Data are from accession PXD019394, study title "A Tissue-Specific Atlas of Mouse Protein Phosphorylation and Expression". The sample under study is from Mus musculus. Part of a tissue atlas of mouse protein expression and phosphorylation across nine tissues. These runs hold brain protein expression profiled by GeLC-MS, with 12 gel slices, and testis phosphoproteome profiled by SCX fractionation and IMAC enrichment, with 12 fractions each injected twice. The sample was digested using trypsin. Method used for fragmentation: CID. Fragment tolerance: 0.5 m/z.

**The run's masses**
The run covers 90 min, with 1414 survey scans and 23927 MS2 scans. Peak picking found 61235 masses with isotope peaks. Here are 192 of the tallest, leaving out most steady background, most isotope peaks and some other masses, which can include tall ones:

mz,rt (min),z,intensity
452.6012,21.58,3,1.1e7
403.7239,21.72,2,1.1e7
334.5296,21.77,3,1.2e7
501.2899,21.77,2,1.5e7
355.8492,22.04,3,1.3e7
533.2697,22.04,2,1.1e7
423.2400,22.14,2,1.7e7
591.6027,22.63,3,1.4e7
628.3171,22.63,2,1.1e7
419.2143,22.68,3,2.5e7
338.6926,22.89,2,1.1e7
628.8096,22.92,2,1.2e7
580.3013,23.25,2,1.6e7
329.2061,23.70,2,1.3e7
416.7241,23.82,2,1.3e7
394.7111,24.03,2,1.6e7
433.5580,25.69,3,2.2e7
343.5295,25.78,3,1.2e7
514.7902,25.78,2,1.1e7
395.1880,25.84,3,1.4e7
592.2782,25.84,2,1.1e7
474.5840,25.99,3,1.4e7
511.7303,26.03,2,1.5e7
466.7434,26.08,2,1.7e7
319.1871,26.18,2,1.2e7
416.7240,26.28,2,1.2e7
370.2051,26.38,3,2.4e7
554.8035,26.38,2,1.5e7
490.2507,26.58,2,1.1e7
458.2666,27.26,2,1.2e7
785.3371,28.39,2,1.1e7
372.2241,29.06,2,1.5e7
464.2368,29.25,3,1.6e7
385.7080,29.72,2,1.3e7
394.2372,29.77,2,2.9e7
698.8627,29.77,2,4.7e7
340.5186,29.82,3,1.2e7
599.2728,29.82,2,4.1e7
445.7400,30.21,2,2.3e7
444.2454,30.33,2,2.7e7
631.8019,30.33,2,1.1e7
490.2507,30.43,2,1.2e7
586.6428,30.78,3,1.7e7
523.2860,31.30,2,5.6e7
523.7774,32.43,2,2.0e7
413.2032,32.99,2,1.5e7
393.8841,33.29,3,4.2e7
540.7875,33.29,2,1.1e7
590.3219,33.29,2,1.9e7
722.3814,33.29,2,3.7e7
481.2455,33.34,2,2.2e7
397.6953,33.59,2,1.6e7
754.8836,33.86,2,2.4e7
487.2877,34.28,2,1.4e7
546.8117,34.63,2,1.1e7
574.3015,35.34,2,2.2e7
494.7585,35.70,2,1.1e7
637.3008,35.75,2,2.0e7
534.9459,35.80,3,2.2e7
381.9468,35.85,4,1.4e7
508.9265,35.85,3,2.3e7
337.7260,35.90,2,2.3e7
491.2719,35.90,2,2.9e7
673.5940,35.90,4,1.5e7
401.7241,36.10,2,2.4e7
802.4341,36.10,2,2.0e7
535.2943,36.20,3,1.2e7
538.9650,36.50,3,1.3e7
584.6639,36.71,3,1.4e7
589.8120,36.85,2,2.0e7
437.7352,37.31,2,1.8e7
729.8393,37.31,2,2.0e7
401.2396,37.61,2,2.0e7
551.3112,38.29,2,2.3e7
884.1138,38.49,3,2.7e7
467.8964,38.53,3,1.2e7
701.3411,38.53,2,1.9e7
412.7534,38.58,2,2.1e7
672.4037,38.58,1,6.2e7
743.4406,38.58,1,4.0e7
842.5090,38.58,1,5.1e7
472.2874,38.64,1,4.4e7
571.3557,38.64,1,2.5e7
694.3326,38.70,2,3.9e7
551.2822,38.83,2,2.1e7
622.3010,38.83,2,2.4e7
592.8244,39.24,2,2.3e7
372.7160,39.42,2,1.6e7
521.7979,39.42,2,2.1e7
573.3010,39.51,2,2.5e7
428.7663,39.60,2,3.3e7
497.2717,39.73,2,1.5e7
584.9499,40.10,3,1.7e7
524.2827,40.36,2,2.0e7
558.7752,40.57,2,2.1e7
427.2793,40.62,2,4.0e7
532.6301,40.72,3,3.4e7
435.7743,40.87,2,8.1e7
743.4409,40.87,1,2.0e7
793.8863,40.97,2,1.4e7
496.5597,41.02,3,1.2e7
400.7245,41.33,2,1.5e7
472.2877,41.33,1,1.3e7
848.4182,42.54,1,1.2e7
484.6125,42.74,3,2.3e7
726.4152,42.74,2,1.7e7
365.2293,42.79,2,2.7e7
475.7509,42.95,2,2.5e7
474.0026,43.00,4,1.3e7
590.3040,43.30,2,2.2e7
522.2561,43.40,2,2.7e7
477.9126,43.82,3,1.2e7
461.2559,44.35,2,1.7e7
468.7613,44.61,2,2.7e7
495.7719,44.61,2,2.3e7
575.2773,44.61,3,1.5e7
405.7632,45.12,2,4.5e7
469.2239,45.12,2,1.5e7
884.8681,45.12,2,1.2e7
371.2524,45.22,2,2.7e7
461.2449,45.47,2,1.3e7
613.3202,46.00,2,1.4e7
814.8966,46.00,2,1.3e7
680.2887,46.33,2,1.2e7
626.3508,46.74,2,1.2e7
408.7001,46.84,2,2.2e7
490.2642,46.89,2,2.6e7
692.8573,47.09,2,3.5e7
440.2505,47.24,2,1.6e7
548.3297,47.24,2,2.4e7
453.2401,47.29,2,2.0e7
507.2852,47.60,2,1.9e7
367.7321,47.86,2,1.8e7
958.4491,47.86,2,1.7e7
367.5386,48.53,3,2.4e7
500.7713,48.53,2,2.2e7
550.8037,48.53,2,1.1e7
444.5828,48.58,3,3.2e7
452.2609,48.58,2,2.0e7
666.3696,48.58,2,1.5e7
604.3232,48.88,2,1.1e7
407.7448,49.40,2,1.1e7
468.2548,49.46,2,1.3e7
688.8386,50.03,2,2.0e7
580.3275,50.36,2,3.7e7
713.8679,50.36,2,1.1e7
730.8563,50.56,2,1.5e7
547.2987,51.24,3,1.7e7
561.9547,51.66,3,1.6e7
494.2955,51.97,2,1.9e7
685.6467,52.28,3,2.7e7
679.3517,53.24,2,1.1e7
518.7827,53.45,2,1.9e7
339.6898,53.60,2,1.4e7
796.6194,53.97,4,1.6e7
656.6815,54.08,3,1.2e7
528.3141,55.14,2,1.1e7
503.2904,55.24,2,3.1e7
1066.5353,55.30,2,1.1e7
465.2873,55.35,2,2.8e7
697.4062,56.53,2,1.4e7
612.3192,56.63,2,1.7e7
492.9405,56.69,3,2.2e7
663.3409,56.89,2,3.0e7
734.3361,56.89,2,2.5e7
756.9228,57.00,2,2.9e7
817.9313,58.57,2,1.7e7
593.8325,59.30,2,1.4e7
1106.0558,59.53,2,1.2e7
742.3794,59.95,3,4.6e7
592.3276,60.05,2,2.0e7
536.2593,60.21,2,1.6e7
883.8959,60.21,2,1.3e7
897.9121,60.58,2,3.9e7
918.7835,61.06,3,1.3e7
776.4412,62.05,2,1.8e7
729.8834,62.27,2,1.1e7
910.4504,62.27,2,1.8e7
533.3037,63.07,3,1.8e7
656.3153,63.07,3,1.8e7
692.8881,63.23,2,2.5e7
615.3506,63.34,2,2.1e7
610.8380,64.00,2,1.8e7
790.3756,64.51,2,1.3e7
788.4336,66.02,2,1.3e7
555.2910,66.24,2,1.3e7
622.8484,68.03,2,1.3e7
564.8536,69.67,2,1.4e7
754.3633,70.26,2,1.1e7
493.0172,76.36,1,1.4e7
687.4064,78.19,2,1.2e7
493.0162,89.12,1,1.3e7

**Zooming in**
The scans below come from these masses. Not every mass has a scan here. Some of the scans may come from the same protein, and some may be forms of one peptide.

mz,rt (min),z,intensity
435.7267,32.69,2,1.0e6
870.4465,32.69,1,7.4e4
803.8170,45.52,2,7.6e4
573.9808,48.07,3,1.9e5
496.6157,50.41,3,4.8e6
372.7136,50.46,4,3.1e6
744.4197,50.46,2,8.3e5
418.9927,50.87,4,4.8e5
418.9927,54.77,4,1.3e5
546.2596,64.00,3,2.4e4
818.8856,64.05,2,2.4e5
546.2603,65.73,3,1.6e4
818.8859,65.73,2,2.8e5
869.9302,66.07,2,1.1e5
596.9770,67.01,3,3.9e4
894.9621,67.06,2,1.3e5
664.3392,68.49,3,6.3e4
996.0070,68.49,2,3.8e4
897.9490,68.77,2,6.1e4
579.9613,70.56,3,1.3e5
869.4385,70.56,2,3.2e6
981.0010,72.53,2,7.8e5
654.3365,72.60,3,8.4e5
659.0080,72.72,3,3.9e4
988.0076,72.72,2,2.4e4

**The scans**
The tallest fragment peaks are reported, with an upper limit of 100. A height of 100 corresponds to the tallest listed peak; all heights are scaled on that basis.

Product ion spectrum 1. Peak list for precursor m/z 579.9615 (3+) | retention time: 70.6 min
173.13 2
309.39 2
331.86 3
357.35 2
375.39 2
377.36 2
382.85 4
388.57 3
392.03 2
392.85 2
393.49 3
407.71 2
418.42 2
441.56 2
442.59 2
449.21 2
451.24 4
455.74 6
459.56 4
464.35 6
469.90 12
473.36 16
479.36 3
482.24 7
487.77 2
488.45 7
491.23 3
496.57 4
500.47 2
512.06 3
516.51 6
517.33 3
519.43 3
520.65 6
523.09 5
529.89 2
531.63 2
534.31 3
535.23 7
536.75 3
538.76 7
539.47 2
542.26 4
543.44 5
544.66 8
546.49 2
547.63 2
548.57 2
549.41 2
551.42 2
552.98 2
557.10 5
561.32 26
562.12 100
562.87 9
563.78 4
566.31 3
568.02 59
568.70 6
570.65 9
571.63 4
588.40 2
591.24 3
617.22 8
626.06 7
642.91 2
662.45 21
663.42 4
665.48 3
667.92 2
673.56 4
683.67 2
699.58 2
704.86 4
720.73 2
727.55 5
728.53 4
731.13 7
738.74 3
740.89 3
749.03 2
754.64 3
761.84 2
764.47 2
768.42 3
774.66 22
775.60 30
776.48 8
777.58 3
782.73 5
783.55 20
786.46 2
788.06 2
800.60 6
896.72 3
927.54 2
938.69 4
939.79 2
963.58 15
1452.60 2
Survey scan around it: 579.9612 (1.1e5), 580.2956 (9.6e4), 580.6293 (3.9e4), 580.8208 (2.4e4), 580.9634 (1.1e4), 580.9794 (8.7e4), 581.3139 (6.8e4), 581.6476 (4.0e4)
Best hit: ATSIDPNTYITWIDK
Estimated probability: 0.99
Runners-up: none
Annotation: y6 = 775.60 | y4 = 561.32 | y13-H2O(2+) = 774.66 | y5 = 662.45 | y13(2+) = 783.55 | b9-H2O(2+) = 473.36 | b9 = 963.58 | y7(2+) = 469.90 | y6 M+1 = 776.48 | y10(2+) = 626.06 | b5 = 488.45 | b8 = 800.60 | y8(2+) = 520.65 | y4-H2O = 543.44 | y5 M+1 = 663.42 | y7 = 938.69 | y3-H2O = 357.35 | b7 = 699.58 | y7 M+1 = 939.79

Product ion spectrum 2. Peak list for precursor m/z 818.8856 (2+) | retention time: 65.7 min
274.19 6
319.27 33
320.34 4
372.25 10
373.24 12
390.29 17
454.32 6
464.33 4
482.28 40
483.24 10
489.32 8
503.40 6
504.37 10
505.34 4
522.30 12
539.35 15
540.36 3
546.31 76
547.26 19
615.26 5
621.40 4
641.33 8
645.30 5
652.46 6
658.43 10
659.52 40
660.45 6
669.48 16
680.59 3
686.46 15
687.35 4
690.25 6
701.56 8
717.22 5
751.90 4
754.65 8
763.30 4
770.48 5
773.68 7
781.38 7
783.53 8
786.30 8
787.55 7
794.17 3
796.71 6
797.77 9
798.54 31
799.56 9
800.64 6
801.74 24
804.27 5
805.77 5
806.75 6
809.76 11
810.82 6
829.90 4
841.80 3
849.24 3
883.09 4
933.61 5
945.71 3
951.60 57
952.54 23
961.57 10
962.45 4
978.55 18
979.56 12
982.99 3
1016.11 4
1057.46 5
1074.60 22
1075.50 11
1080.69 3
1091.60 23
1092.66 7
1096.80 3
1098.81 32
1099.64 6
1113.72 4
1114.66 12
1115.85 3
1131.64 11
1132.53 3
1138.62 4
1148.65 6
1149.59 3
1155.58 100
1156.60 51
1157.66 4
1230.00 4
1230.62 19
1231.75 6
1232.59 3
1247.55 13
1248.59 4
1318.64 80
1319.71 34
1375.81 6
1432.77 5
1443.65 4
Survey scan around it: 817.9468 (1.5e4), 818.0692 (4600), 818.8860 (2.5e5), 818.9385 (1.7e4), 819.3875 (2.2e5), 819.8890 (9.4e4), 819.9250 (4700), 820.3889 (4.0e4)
Best hit: [Carbamidomethyl]-FNYGFEYLGVQDK
Estimated probability: 0.90
Runners-up: none
Annotation: y10 = 1155.58 | y11 = 1318.64 | y5 = 546.31 | y8 = 951.60 | y10 M+1 = 1156.60 | b3 = 482.28 | y6 = 659.52 | y11 M+1 = 1319.71 | b2 = 319.27 | y9 = 1098.81 | y8 M+1 = 952.54 | b8 = 1091.60 | b8-NH3 = 1074.60 | y5 M+1 = 547.26 | b10-NH3 = 1230.62 | b7 = 978.55 | y3 = 390.29 | b5-NH3 = 669.48 | b5 = 686.46 | b4 = 539.35 | b10 = 1247.55 | b4-NH3 = 522.30 | b7 M+1 = 979.56 | y3-NH3 = 373.24 | b8-NH3 M+1 = 1075.50 | b9-NH3 = 1131.64 | y3-H2O = 372.25 | b3 M+1 = 483.24 | b7-NH3 = 961.57 | a5 = 658.43 | y4 = 489.32 | b8 M+1 = 1092.66 | a3 = 454.32 | y6 M+1 = 660.45 | y9 M+1 = 1099.64 | b10-NH3 M+1 = 1231.75 | b9 = 1148.65 | b11 = 1375.81 | y8-H2O = 933.61 | y12 = 1432.77 | b7-NH3 M+1 = 962.45 | b5 M+1 = 687.35 | b10 M+1 = 1248.59 | y10-NH3 = 1138.62 | b3-H2O = 464.33 | b9 M+1 = 1149.59 | b9-NH3 M+1 = 1132.53 | b4 M+1 = 540.36 | y9-H2O = 1080.69

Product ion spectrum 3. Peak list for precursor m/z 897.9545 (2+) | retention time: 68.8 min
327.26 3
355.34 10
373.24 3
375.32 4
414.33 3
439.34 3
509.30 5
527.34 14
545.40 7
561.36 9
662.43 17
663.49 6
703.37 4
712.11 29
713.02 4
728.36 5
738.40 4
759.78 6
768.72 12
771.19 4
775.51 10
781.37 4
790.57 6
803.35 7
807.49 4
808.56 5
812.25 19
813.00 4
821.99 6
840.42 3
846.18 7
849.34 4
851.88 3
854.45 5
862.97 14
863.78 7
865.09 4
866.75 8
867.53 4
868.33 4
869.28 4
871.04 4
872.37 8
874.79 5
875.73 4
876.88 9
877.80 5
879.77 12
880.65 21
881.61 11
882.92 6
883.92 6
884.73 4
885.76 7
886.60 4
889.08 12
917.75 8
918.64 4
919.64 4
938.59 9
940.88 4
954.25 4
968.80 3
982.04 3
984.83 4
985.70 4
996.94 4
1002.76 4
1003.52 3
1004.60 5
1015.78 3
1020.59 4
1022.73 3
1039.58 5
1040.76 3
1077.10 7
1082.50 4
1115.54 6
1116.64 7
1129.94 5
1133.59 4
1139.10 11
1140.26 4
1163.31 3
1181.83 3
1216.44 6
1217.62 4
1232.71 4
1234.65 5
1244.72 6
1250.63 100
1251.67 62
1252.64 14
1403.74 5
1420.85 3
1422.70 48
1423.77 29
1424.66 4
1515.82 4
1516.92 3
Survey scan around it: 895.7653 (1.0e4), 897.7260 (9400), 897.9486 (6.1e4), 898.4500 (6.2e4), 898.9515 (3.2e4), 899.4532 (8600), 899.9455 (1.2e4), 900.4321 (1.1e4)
Compared with scan 1, the neutral mass is about 57.03 Da heavier. Shared peaks include scan 1's y4, y5, y6 and y7. Moved by the same mass, divided by the ion's charge: scan 1's b5 to 545.40, b9 to 1020.59, y13(2+) to 812.25.
Best hit: ATSID[Carbamidomethyl]PNTYITWIDK
Estimated probability: 0.90
Runners-up: none
Annotation: y10 = 1250.63 | y10 M+1 = 1251.67 | y11 = 1422.70 | y11(2+) = 712.11 | y11 M+1 = 1423.77 | y13(2+) = 812.25 | y5 = 662.43 | b5-H2O = 527.34 | y12(2+) = 768.72 | precursor-H2O(2+) = 889.08 | b4-H2O = 355.34 | y6 = 775.51 | y4 = 561.36 | y7 = 938.59 | b10-NH3 = 1116.64 | b5 = 545.40 | y5 M+1 = 663.49 | b10-H2O = 1115.54 | b11 = 1234.65 | b12-NH3 = 1403.74 | y8 = 1039.58 | a7 = 728.36 | y10-H2O = 1232.71 | b10 = 1133.59 | b9 = 1020.59 | y3 = 375.32 | b13-H2O = 1515.82 | b7-H2O = 738.40 | b4 = 373.24 | b8-NH3 = 840.42 | y8 M+1 = 1040.76 | b12 = 1420.85

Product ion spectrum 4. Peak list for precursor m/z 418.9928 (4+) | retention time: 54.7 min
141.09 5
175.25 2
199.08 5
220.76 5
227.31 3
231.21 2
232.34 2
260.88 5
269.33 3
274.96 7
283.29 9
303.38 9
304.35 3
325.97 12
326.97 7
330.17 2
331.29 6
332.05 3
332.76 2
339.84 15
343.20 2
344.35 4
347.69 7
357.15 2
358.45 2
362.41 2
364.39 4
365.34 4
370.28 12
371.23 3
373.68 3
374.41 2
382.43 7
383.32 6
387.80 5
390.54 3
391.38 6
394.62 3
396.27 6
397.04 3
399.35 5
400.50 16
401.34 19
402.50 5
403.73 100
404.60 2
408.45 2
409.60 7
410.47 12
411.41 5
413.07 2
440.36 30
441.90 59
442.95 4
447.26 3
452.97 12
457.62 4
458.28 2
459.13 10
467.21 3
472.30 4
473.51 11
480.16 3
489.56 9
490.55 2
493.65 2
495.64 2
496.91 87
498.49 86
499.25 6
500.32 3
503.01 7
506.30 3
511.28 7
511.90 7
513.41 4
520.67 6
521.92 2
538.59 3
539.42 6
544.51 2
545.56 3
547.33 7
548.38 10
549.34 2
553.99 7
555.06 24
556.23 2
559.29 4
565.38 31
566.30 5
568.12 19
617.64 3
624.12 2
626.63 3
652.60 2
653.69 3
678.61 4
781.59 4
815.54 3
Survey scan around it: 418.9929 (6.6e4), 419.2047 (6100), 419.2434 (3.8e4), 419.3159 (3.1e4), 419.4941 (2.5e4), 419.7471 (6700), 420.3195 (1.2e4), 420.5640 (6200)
Best hit: KLEH[Carbamidomethyl]LITELVHQR
Estimated probability: 0.40
Runners-up: [Carbamidomethyl]-KLEHLITELVHQR (0.25); KLE[Carbamidomethyl]HLITELVHQR (0.15); K[Carbamidomethyl]LEHLITELVHQR (0.05)
The peaks do not settle the modification site.
Annotation, taking the likeliest candidate: y8(2+) = 498.49 | y7(2+) = 441.90 | b4 = 565.38 | y3 = 440.36 | y9(2+) = 555.06 | b9(2+) = 568.12 | b5(2+) = 339.84 | b4-NH3 = 548.38 | b4(2+) = 283.29 | y8-H2O(2+) = 489.56 | y2 = 303.38 | y4 = 539.42 | b4 M+1 = 566.30 | y6 = 781.59 | b5 = 678.61 | b4-NH3 M+1 = 549.34 | y1 = 175.25

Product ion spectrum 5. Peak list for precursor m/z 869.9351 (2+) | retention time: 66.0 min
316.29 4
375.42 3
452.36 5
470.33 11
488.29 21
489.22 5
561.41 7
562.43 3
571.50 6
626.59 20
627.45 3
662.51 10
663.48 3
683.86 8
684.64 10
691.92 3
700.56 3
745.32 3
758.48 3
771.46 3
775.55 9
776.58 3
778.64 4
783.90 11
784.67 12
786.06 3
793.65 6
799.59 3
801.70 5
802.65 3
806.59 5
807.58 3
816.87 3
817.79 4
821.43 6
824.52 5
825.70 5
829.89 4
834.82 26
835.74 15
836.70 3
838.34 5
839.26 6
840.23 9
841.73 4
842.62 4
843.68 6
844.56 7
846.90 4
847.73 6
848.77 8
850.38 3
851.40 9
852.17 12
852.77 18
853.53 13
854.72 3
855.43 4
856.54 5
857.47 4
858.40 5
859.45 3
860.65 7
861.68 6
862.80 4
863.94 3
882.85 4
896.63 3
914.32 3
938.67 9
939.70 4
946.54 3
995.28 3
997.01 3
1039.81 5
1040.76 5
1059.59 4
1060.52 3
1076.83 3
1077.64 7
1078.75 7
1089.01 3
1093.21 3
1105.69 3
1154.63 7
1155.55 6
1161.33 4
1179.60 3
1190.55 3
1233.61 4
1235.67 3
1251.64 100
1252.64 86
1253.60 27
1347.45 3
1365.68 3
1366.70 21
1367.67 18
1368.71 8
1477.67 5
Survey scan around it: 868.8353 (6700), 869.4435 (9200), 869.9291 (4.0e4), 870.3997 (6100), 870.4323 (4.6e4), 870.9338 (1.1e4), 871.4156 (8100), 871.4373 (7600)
Compared with scan 1, the neutral mass is about 0.99 Da heavier. The peaks in common include scan 1's b5, y4, y5, y6, y7 and y13(2+).
Best hit: ATSIDPN[Deamidated]TYITWIDK
Estimated probability: 0.98
Runners-up: none
Annotation: y10 = 1251.64 | y10 M+1 = 1252.64 | y14(2+) = 834.82 | y11 = 1366.70 | b5 = 488.29 | y10(2+) = 626.59 | y11 M+1 = 1367.67 | b5-H2O = 470.33 | y13(2+) = 783.90 | y5 = 662.51 | y6 = 775.55 | y7 = 938.67 | y11(2+) = 683.86 | b10 = 1077.64 | y4 = 561.41 | y9 = 1154.63 | b5 M+1 = 489.22 | b10-H2O = 1059.59 | y10-H2O = 1233.61 | y7 M+1 = 939.70 | y6 M+1 = 776.58 | b9-H2O = 946.54 | y3 = 375.42 | y5 M+1 = 663.48 | y4 M+1 = 562.43 | y6-NH3 = 758.48

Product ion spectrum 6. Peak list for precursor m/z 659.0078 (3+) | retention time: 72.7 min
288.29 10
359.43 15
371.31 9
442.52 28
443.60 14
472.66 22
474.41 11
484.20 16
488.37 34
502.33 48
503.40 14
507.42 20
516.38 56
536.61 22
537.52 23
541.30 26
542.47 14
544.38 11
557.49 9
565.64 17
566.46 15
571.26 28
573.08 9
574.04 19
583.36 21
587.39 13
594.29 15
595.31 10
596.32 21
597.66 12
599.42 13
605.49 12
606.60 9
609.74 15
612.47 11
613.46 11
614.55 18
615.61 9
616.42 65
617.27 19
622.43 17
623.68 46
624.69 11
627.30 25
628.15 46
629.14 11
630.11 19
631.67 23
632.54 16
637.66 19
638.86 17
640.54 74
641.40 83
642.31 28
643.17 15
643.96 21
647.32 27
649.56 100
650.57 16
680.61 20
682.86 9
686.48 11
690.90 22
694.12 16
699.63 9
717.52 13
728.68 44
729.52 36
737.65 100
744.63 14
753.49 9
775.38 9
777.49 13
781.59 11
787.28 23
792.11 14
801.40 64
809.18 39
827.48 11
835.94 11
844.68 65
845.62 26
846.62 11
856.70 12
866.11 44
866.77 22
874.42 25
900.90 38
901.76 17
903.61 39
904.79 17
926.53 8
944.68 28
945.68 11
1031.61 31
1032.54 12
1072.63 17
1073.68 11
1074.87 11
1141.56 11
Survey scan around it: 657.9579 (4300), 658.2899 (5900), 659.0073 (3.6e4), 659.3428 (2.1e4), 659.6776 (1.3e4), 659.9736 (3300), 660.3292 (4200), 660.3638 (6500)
Best hit: MLSAVSQQVQC[Propionamide]IQEALR
Estimated probability: 0.90
Runners-up: none
Annotation: y12(2+) = 737.65 | b15(2+) = 844.68 | y5 = 616.42 | y8(2+) = 516.38 | b5 = 502.33 | b11(2+) = 623.68 | y15(2+) = 866.11 | y7 = 903.61 | b14(2+) = 809.18 | b16(2+) = 900.90 | y6 = 729.52 | y4 = 488.37 | y8 = 1031.61 | y13(2+) = 787.28 | b12(2+) = 680.61 | y10(2+) = 630.11 | y5 M+1 = 617.27 | y7 M+1 = 904.79 | b10 = 1072.63 | y11(2+) = 694.12 | y3 or b7(2+) = 359.43 | b5 M+1 = 503.40 | b13(2+) = 744.63 | b7 = 717.52 | y5-NH3 = 599.42 | y8 M+1 = 1032.54 | b10 M+1 = 1073.68 | y2 = 288.29

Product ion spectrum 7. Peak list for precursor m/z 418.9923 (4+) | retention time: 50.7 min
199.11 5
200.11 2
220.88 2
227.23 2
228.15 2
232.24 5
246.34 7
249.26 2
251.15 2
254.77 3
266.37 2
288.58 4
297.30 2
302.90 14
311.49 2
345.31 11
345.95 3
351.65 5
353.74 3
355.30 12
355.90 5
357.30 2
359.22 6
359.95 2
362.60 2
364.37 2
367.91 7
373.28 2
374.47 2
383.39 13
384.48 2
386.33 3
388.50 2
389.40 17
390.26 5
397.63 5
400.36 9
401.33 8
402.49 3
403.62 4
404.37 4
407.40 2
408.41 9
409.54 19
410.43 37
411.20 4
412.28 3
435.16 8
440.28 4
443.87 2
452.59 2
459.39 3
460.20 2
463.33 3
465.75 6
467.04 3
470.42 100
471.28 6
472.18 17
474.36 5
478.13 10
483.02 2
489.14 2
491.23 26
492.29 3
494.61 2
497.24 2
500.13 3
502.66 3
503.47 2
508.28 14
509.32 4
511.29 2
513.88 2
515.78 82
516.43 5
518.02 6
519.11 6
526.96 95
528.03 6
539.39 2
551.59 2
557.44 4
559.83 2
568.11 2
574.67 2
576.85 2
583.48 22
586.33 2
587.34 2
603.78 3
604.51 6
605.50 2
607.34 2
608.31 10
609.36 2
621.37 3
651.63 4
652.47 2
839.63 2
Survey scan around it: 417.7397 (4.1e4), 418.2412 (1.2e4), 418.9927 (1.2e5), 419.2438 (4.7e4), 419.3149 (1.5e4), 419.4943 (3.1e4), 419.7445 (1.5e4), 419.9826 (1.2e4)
Best hit: KLEHLITE[Carbamidomethyl]LVHQR
Estimated probability: 0.55
Runners-up: KLEHLITELVH[Carbamidomethyl]QR (0.15)
The peaks do not settle the modification site.
Annotation, taking the likeliest candidate: y7(2+) = 470.42 | y8(2+) = 526.96 | y12(3+) = 515.78 | b4-NH3 = 491.23 | y9(2+) = 583.48 | b7-H2O(2+) = 409.54 | y9(3+) = 389.40 | b4 = 508.28 | b10-H2O(2+) = 608.31 | y11(3+) = 478.13 | y10(3+) = 435.16 | y3 = 440.28 | b4 M+1 = 509.32 | b5 = 621.37 | b4-NH3 M+1 = 492.29 | y4 = 539.39

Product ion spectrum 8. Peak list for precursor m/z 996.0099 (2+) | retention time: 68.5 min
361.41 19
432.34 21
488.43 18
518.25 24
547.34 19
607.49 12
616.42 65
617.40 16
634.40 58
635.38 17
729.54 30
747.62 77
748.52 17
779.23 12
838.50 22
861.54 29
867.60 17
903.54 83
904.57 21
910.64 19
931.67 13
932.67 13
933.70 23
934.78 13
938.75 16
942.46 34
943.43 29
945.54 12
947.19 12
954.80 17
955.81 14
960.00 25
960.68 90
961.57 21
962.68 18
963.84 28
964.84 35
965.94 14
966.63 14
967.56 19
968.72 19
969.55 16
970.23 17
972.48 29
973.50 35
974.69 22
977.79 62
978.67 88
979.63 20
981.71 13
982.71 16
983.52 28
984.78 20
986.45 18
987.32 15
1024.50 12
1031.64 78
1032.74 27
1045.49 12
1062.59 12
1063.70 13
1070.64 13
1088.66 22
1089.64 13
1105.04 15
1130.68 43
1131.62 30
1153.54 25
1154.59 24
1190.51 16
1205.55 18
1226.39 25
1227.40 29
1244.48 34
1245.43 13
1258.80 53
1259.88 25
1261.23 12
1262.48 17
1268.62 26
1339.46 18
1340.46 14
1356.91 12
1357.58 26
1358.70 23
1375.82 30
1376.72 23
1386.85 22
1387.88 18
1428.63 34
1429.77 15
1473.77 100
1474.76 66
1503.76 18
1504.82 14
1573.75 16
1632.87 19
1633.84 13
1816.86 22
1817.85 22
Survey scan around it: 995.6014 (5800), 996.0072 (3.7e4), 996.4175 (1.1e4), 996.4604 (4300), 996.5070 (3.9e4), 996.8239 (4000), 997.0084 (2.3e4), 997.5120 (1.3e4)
Relative to scan 6, this peptide measures about 16.00 Da heavier. Shared peaks include that scan's y4, y5, y6, y7 and y8. Shifted by that mass: that scan's b5 to 518.25, b10 to 1088.66.
Best hit: M[Oxidation]LSAVSQQVQC[Propionamide]IQEALR
Estimated probability: 0.90
Runners-up: none
Annotation: y12 = 1473.77 | b9 = 960.68 | y7 = 903.54 | y8 = 1031.64 | y12 M+1 = 1474.76 | y5 = 616.42 | y10 = 1258.80 | y9 = 1130.68 | y6 = 729.54 | b12 = 1375.82 | y9 M+1 = 1131.62 | b8 = 861.54 | y8 M+1 = 1032.74 | y10 M+1 = 1259.88 | b5 = 518.25 | b12 M+1 = 1376.72 | y11 = 1386.85 | b10 = 1088.66 | b16 M+1 = 1817.85 | b16 = 1816.86 | y7 M+1 = 904.57 | b9 M+1 = 961.57 | b14 = 1632.87 | y4 = 488.43 | y11 M+1 = 1387.88 | b13 = 1503.76 | y5 M+1 = 617.40 | b13 M+1 = 1504.82 | b10 M+1 = 1089.64 | b14 M+1 = 1633.84 | b10-H2O = 1070.64

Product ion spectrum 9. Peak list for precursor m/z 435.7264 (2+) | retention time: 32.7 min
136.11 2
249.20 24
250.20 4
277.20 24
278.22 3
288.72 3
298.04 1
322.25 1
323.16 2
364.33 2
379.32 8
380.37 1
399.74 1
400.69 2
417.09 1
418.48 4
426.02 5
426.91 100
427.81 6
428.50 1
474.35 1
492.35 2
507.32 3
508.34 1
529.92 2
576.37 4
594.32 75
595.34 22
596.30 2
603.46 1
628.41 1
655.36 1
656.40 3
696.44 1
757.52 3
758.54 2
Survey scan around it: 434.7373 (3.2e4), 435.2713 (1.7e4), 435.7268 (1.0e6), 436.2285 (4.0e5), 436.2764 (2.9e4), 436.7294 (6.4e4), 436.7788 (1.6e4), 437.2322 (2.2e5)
Best hit: LYSQGFR
Estimated probability: 0.99
Runners-up: none
Annotation: precursor-H2O(2+) = 426.91 | y5 = 594.32 | a2 = 249.20 | b2 = 277.20 | y5 M+1 = 595.34 | y3 = 379.32 | y5-H2O = 576.37 | y4 = 507.32 | y6 = 757.52 | y5-H2O(2+) = 288.72 | imm. Y = 136.11 | b3 = 364.33 | b4 = 492.35 | y6 M+1 = 758.54 | b6 = 696.44 | y3 M+1 = 380.37 | y4 M+1 = 508.34 | y2 = 322.25

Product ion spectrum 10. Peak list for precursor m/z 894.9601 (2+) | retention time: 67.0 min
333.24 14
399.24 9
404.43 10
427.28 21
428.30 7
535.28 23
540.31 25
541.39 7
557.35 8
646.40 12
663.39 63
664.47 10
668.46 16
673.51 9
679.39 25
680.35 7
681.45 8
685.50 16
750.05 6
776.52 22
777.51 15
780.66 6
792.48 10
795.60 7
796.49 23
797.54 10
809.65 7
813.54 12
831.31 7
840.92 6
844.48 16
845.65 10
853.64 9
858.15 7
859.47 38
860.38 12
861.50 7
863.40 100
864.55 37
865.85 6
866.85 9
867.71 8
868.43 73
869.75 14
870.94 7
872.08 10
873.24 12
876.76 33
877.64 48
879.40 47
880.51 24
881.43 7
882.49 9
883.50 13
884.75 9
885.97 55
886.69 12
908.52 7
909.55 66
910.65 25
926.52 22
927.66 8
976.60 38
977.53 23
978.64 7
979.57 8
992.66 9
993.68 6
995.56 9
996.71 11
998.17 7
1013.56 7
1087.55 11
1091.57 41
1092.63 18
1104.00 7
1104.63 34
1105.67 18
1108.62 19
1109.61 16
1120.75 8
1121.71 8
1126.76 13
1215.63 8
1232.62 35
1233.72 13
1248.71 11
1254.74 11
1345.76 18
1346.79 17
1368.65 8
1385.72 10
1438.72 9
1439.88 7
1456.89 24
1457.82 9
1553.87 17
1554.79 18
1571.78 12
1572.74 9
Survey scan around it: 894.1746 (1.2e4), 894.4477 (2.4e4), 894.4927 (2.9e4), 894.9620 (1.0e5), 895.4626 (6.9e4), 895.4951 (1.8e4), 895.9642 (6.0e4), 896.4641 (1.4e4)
Best hit: QTDVLQQLSIQMAN[Deamidated]AK
Estimated probability: 0.99
Runners-up: none
Annotation: y8 = 863.40 | b8-NH3 = 909.55 | y6 = 663.39 | precursor-H2O(2+) = 885.97 | y9 = 976.60 | y8 M+1 = 864.55 | y11 = 1232.62 | y10 = 1104.63 | b8-NH3 M+1 = 910.65 | b5-NH3 = 540.31 | b13 = 1456.89 | y5 = 535.28 | b7-NH3 = 796.49 | y9 M+1 = 977.53 | y7 = 776.52 | b8 = 926.52 | b4-NH3 = 427.28 | b10-H2O = 1108.62 | y10 M+1 = 1105.67 | b14-NH3 = 1554.79 | y12 = 1345.76 | y12 M+1 = 1346.79 | b14-H2O = 1553.87 | b6-NH3 = 668.46 | b6 = 685.50 | y3 = 333.24 | b10 = 1126.76 | y11 M+1 = 1233.72 | b14 = 1571.78 | b7 = 813.54 | b11 = 1254.74 | y10-NH3 = 1087.55 | y6 M+1 = 664.47 | b12 = 1385.72 | b7-NH3 M+1 = 797.54 | b14 M+1 = 1572.74 | b13-H2O = 1438.72 | b13 M+1 = 1457.82 | b9-H2O = 995.56 | y12(2+) = 673.51 | b5 = 557.35 | y11-NH3 = 1215.63 | b8 M+1 = 927.66 | b12-NH3 = 1368.65 | b4-NH3 M+1 = 428.30 | b9 = 1013.56 | b8-H2O = 908.52 | b5-NH3 M+1 = 541.39 | b7-H2O = 795.60 | y14(2+) = 780.66

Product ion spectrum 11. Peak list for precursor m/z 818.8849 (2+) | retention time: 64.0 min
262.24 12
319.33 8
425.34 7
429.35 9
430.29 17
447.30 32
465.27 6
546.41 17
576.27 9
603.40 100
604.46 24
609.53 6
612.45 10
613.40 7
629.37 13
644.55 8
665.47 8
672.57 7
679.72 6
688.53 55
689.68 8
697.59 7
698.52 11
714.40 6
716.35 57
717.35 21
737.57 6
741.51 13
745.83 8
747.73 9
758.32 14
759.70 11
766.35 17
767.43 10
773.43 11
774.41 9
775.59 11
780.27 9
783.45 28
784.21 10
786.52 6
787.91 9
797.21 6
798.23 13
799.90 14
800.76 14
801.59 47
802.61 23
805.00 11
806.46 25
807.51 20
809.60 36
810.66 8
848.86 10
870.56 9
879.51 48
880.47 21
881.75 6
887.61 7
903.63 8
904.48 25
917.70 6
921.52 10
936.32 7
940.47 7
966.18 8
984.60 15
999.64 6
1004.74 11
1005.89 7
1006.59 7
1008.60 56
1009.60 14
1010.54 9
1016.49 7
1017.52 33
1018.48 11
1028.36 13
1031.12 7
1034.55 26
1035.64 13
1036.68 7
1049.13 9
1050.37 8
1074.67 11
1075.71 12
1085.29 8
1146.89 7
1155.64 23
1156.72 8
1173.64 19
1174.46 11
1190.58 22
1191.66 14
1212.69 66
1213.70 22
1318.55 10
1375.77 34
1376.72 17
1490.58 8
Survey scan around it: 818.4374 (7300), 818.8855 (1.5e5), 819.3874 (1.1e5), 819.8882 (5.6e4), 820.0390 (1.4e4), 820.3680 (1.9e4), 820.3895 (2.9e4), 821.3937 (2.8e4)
Best hit: FNYGFEYLGVQD[Carbamidomethyl]K
Estimated probability: 0.85
Runners-up: none
Annotation: y5 = 603.40 | y10 = 1212.69 | y6 = 716.35 | y8 = 1008.60 | y11(2+) = 688.53 | y7 = 879.51 | precursor-H2O(2+) = 809.60 | y11 = 1375.77 | b8-NH3 = 1017.52 | y3 = 447.30 | b8 = 1034.55 | b7-NH3 = 904.48 | y5 M+1 = 604.46 | y9 = 1155.64 | b10 = 1190.58 | y10 M+1 = 1213.70 | y7 M+1 = 880.47 | y6 M+1 = 717.35 | b10-NH3 = 1173.64 | y4 = 546.41 | y3-NH3 = 430.29 | y11 M+1 = 1376.72 | y8 M+1 = 1009.60 | b10 M+1 = 1191.66 | b6 = 758.32 | b5 = 629.37 | b8 M+1 = 1035.64 | b2 = 262.24 | b10-NH3 M+1 = 1174.46 | b8-NH3 M+1 = 1018.48 | b7 = 921.52 | b11 = 1318.55 | y9 M+1 = 1156.72 | y2 = 319.33 | b3 = 425.34 | b8-H2O = 1016.49 | a8 = 1006.59 | b4-NH3 = 465.27

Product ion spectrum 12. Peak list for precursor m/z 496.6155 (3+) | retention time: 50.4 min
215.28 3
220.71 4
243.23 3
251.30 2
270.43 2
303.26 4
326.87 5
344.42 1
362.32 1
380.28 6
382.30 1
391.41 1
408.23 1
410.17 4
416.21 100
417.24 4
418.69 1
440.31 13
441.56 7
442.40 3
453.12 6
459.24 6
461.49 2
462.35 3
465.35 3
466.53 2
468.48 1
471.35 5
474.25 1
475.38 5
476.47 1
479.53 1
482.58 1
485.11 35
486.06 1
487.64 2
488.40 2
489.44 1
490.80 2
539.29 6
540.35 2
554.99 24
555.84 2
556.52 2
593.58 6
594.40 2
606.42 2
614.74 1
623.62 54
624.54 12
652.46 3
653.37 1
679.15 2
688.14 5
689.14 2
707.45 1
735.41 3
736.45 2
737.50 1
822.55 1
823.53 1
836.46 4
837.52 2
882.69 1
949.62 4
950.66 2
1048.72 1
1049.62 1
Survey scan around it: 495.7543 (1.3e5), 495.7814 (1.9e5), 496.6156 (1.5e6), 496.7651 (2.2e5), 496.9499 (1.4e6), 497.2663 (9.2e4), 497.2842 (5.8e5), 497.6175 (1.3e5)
Best hit: LEHLITELVHQR
Estimated probability: 0.99
Runners-up: none
Annotation: y10(3+) = 416.21 | y10(2+) = 623.62 | y9(2+) = 554.99 | y3 = 440.31 | b10(2+) = 593.58 | y4 = 539.29 | b3 = 380.28 | y11(2+) = 688.14 | y3(2+) = 220.71 | b8 = 949.62 | y2 = 303.26 | b7 = 836.46 | y5 = 652.46 | b2 = 243.23 | a2 = 215.28 | a4 = 465.35 | y4 M+1 = 540.35 | b5 = 606.42 | b7 M+1 = 837.52 | b8 M+1 = 950.66 | b9 = 1048.72 | y5 M+1 = 653.37 | b9 M+1 = 1049.62

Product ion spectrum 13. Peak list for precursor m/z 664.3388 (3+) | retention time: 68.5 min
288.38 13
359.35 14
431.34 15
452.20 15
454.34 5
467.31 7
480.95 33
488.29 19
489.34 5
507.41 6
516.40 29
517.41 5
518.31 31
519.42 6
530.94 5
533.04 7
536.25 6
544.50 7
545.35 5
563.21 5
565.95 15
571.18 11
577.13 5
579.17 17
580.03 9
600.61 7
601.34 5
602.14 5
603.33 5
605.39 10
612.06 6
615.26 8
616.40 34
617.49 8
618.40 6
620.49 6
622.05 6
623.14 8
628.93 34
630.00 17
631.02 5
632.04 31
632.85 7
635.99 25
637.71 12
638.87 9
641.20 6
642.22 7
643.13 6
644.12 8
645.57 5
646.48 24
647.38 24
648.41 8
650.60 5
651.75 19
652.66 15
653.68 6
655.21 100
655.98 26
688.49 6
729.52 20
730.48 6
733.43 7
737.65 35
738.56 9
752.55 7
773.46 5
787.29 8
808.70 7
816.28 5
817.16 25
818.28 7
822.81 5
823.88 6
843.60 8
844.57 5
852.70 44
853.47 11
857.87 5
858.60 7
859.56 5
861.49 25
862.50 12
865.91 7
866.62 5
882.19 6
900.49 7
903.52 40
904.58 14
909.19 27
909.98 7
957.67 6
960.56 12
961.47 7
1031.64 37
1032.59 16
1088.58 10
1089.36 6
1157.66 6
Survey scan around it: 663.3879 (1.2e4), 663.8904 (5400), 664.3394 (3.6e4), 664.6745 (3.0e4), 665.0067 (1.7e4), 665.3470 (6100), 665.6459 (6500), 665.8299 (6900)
The same neutral mass as scan 8, in a different charge state and at about the same time. Shared peaks include that scan's b8, b9, b10, y4, y5, y6, y7 and y8.
Best hit: M[Oxidation]LSAVSQQVQC[Propionamide]IQEALR
Estimated probability: 0.90
Runners-up: none
Annotation: b15(2+) = 852.70 | y7 = 903.52 | y8 = 1031.64 | y12(2+) = 737.65 | y5 = 616.40 | b9(2+) = 480.95 | b11(2+) = 632.04 | b5 = 518.31 | y8(2+) = 516.40 | b16(2+) = 909.19 | b8 = 861.49 | b14(2+) = 817.16 | y6 = 729.52 | y4 = 488.29 | y8 M+1 = 1032.59 | y9(2+) = 565.95 | b8(2+) = 431.34 | y7 M+1 = 904.58 | y3 = 359.35 | y2 = 288.38 | b9 = 960.56 | b8 M+1 = 862.50 | b6 = 605.39 | b10 = 1088.58 | y5 M+1 = 617.49 | b7 = 733.43 | b9 M+1 = 961.47 | y6 M+1 = 730.48 | b5 M+1 = 519.42 | y4 M+1 = 489.34

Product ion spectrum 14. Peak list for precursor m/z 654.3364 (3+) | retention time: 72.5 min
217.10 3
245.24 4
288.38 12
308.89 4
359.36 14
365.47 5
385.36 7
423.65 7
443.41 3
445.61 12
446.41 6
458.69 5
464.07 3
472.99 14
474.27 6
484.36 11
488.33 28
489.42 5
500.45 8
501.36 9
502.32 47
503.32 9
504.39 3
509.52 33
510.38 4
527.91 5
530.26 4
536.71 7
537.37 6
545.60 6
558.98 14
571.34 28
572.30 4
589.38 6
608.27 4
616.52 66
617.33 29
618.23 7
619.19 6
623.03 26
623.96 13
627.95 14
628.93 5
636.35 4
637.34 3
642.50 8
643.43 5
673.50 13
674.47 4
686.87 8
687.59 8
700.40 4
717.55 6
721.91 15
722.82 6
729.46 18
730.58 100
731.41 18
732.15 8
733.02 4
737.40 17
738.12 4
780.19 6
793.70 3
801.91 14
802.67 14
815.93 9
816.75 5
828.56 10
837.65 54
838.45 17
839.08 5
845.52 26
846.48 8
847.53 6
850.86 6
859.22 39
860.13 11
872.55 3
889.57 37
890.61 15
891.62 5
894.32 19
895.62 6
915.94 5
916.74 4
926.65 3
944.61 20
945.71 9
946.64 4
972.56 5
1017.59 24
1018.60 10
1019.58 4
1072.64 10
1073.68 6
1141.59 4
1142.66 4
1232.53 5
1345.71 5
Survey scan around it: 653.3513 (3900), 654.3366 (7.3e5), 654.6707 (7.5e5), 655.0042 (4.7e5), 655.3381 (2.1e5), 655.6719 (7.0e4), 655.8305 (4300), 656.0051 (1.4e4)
Against scan 6, the neutral mass is about 14.01 Da lighter. Recurring here: that scan's b5, b7, b10, y2, y4, y5 and y6. Moved by the same mass, divided by the ion's charge: scan 6's b12(2+) to 673.50, b13(2+) to 737.40, b14(2+) to 801.91, b15(2+) to 837.65, b16(2+) to 894.32.
Best hit: MLSAVSQQVQC[Carbamidomethyl]IQEALR
Estimated probability: 0.99
Runners-up: none
Annotation: y12(2+) = 730.58 | y5 = 616.52 | b15(2+) = 837.65 | b5 = 502.32 | y15(2+) = 859.22 | y7 = 889.57 | y8(2+) = 509.52 | y5 M+1 = 617.33 | y4 = 488.33 | b6-H2O = 571.34 | y10(2+) = 623.03 | b8 = 845.52 | y8 = 1017.59 | b9 = 944.61 | b16(2+) = 894.32 | y6 = 729.46 | b13(2+) = 737.40 | y7 M+1 = 890.61 | b9(2+) = 472.99 | b14(2+) = 801.91 | y3 = 359.36 | y9(2+) = 558.98 | b12(2+) = 673.50 | y2 = 288.38 | b5-H2O = 484.36 | b15-H2O(2+) or b8-NH3 = 828.56 | y8 M+1 = 1018.60 | b10 = 1072.64 | b5 M+1 = 503.32 | b9 M+1 = 945.71 | b8 M+1 = 846.48 | y11(2+) = 686.87 | b4-H2O = 385.36 | b6 = 589.38 | y13(2+) = 780.19 | b7 = 717.55 | b10 M+1 = 1073.68 | y4 M+1 = 489.42 | b12 = 1345.71 | b2 = 245.24 | b7-NH3 = 700.40 | b6-H2O M+1 = 572.30 | y7-NH3 = 872.55

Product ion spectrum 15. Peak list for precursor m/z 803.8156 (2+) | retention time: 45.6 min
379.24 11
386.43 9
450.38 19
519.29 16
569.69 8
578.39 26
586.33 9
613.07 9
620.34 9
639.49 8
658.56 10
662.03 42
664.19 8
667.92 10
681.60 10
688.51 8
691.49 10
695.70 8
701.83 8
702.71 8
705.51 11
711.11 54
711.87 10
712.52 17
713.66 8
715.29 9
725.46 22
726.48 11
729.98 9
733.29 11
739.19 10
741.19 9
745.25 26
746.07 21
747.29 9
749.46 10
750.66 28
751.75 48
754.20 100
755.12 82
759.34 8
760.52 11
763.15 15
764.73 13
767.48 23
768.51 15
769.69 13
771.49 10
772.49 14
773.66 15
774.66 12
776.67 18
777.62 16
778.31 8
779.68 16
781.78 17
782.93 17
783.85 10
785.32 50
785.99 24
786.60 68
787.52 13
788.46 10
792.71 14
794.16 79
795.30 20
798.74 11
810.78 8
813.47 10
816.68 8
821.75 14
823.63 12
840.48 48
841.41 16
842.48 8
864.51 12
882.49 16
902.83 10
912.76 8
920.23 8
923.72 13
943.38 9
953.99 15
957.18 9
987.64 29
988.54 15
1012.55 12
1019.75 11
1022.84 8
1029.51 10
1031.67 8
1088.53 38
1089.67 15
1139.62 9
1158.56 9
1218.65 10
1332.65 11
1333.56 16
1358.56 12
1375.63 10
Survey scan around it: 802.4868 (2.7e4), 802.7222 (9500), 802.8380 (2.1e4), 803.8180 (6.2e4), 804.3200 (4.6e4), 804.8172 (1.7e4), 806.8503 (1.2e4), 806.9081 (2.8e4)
Best hit: NC[Carbamidomethyl]DETFDFQAM[Oxidation]GR
Estimated probability: 0.99
Runners-up: none
Annotation: y7 = 840.48 | y9 = 1088.53 | y8 = 987.64 | y5 = 578.39 | b6 = 767.48 | y6 = 725.46 | y4 = 450.38 | y7 M+1 = 841.41 | b4 = 519.29 | b7 = 882.49 | y9 M+1 = 1089.67 | b6 M+1 = 768.51 | y8 M+1 = 988.54 | b11-NH3 = 1358.56 | y11 = 1332.65 | y6 M+1 = 726.48 | y3 = 379.24 | b6-H2O = 749.46 | b8 = 1029.51 | b11 = 1375.63 | b5 = 620.34

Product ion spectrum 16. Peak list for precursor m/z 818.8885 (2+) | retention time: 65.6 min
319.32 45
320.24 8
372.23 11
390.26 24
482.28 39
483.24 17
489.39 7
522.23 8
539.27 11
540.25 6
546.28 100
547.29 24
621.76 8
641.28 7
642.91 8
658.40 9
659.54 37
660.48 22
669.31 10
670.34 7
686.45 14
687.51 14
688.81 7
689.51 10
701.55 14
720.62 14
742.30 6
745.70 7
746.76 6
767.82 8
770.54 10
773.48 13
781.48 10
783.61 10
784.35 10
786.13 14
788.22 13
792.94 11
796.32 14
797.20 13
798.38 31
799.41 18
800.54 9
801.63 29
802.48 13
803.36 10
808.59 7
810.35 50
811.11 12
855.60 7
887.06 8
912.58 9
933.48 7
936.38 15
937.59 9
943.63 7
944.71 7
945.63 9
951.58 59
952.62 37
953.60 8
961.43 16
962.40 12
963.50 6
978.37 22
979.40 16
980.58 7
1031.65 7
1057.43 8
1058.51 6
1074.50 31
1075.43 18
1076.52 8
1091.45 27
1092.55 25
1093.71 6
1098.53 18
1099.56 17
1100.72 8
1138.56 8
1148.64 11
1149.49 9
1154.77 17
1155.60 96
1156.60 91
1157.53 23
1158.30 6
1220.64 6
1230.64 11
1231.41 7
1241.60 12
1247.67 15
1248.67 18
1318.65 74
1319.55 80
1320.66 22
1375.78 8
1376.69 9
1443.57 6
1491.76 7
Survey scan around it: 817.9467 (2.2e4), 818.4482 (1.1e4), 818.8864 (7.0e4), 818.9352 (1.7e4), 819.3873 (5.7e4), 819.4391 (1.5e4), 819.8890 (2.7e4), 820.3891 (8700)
The same precursor as scan 2 and at about the same time. Shared peaks include that scan's y3, y4, y5, y6, y8, y9, y10 and y11.
Best hit: [Carbamidomethyl]-FNYGFEYLGVQDK
Estimated probability: 0.65
Runners-up: none
Annotation: y5 = 546.28 | y10 = 1155.60 | y11 = 1318.65 | y8 = 951.58 | precursor-H2O(2+) = 810.35 | b2 = 319.32 | b3 = 482.28 | y8 M+1 = 952.62 | y6 = 659.54 | b8-NH3 = 1074.50 | b6-NH3 = 798.38 | b8 = 1091.45 | y5 M+1 = 547.29 | y3 = 390.26 | b7 = 978.37 | b8-NH3 M+1 = 1075.43 | b6-NH3 M+1 = 799.41 | y9 = 1098.53 | b3 M+1 = 483.24 | b7-NH3 = 961.43 | b7 M+1 = 979.40 | b10 = 1247.67 | b5 = 686.45 | b7-NH3 M+1 = 962.40 | b10-NH3 = 1230.64 | b4 = 539.27 | b9 = 1148.64 | y3-H2O = 372.23 | b5-NH3 = 669.31 | b9 M+1 = 1149.49 | a5 = 658.40 | b4-NH3 = 522.23 | b11 = 1375.78 | y10-NH3 = 1138.56 | y4 = 489.39 | y6-H2O = 641.28 | y8-H2O = 933.48

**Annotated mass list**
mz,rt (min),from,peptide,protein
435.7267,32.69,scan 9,LYSQGFR,Dync1h1
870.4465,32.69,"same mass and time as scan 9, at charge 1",LYSQGFR,Dync1h1
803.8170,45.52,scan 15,NC[Carbamidomethyl]DETFDFQAM[Oxidation]GR,Dync1h1
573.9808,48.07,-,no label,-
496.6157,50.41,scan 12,LEHLITELVHQR,Dync1h1
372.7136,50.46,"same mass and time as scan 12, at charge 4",LEHLITELVHQR,Dync1h1
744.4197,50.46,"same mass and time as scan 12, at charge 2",LEHLITELVHQR,Dync1h1
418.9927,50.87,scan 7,KLEHLITE[Carbamidomethyl]LVHQR (uncertain),"Dync1h1, if the peptide is right"
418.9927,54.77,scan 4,KLEH[Carbamidomethyl]LITELVHQR (site uncertain),Dync1h1
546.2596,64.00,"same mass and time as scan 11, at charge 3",FNYGFEYLGVQD[Carbamidomethyl]K,Dync1h1
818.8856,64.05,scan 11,FNYGFEYLGVQD[Carbamidomethyl]K,Dync1h1
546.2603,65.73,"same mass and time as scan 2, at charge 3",[Carbamidomethyl]-FNYGFEYLGVQDK,Dync1h1
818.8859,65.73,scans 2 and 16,[Carbamidomethyl]-FNYGFEYLGVQDK,Dync1h1
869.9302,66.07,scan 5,ATSIDPN[Deamidated]TYITWIDK,Dync1h1
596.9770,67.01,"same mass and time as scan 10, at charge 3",QTDVLQQLSIQMAN[Deamidated]AK,Dync1h1
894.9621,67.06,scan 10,QTDVLQQLSIQMAN[Deamidated]AK,Dync1h1
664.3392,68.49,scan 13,M[Oxidation]LSAVSQQVQC[Propionamide]IQEALR,Dync1h1
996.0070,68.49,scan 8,M[Oxidation]LSAVSQQVQC[Propionamide]IQEALR,Dync1h1
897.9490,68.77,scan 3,ATSID[Carbamidomethyl]PNTYITWIDK,Dync1h1
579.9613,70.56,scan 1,ATSIDPNTYITWIDK,Dync1h1
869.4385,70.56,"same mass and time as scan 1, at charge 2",ATSIDPNTYITWIDK,Dync1h1
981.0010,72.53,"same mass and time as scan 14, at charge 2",MLSAVSQQVQC[Carbamidomethyl]IQEALR,Dync1h1
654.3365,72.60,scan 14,MLSAVSQQVQC[Carbamidomethyl]IQEALR,Dync1h1
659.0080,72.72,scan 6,MLSAVSQQVQC[Propionamide]IQEALR,Dync1h1
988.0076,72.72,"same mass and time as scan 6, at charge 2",MLSAVSQQVQC[Propionamide]IQEALR,Dync1h1

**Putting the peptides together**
- Scans 1, 2, 3, 4, 5, 6, 8, 9, 10, 11, 12, 13, 14 and 15: 8 peptides of Cytoplasmic dynein 1 heavy chain 1 (Dync1h1, Q9JHU4). These scans cover residues 1728-1742, 1805-1817, 1848-1876, 1929-1941, 1965-1981 and 2052-2058 of its 4644 residues. Scans 7 and 16 may belong here too.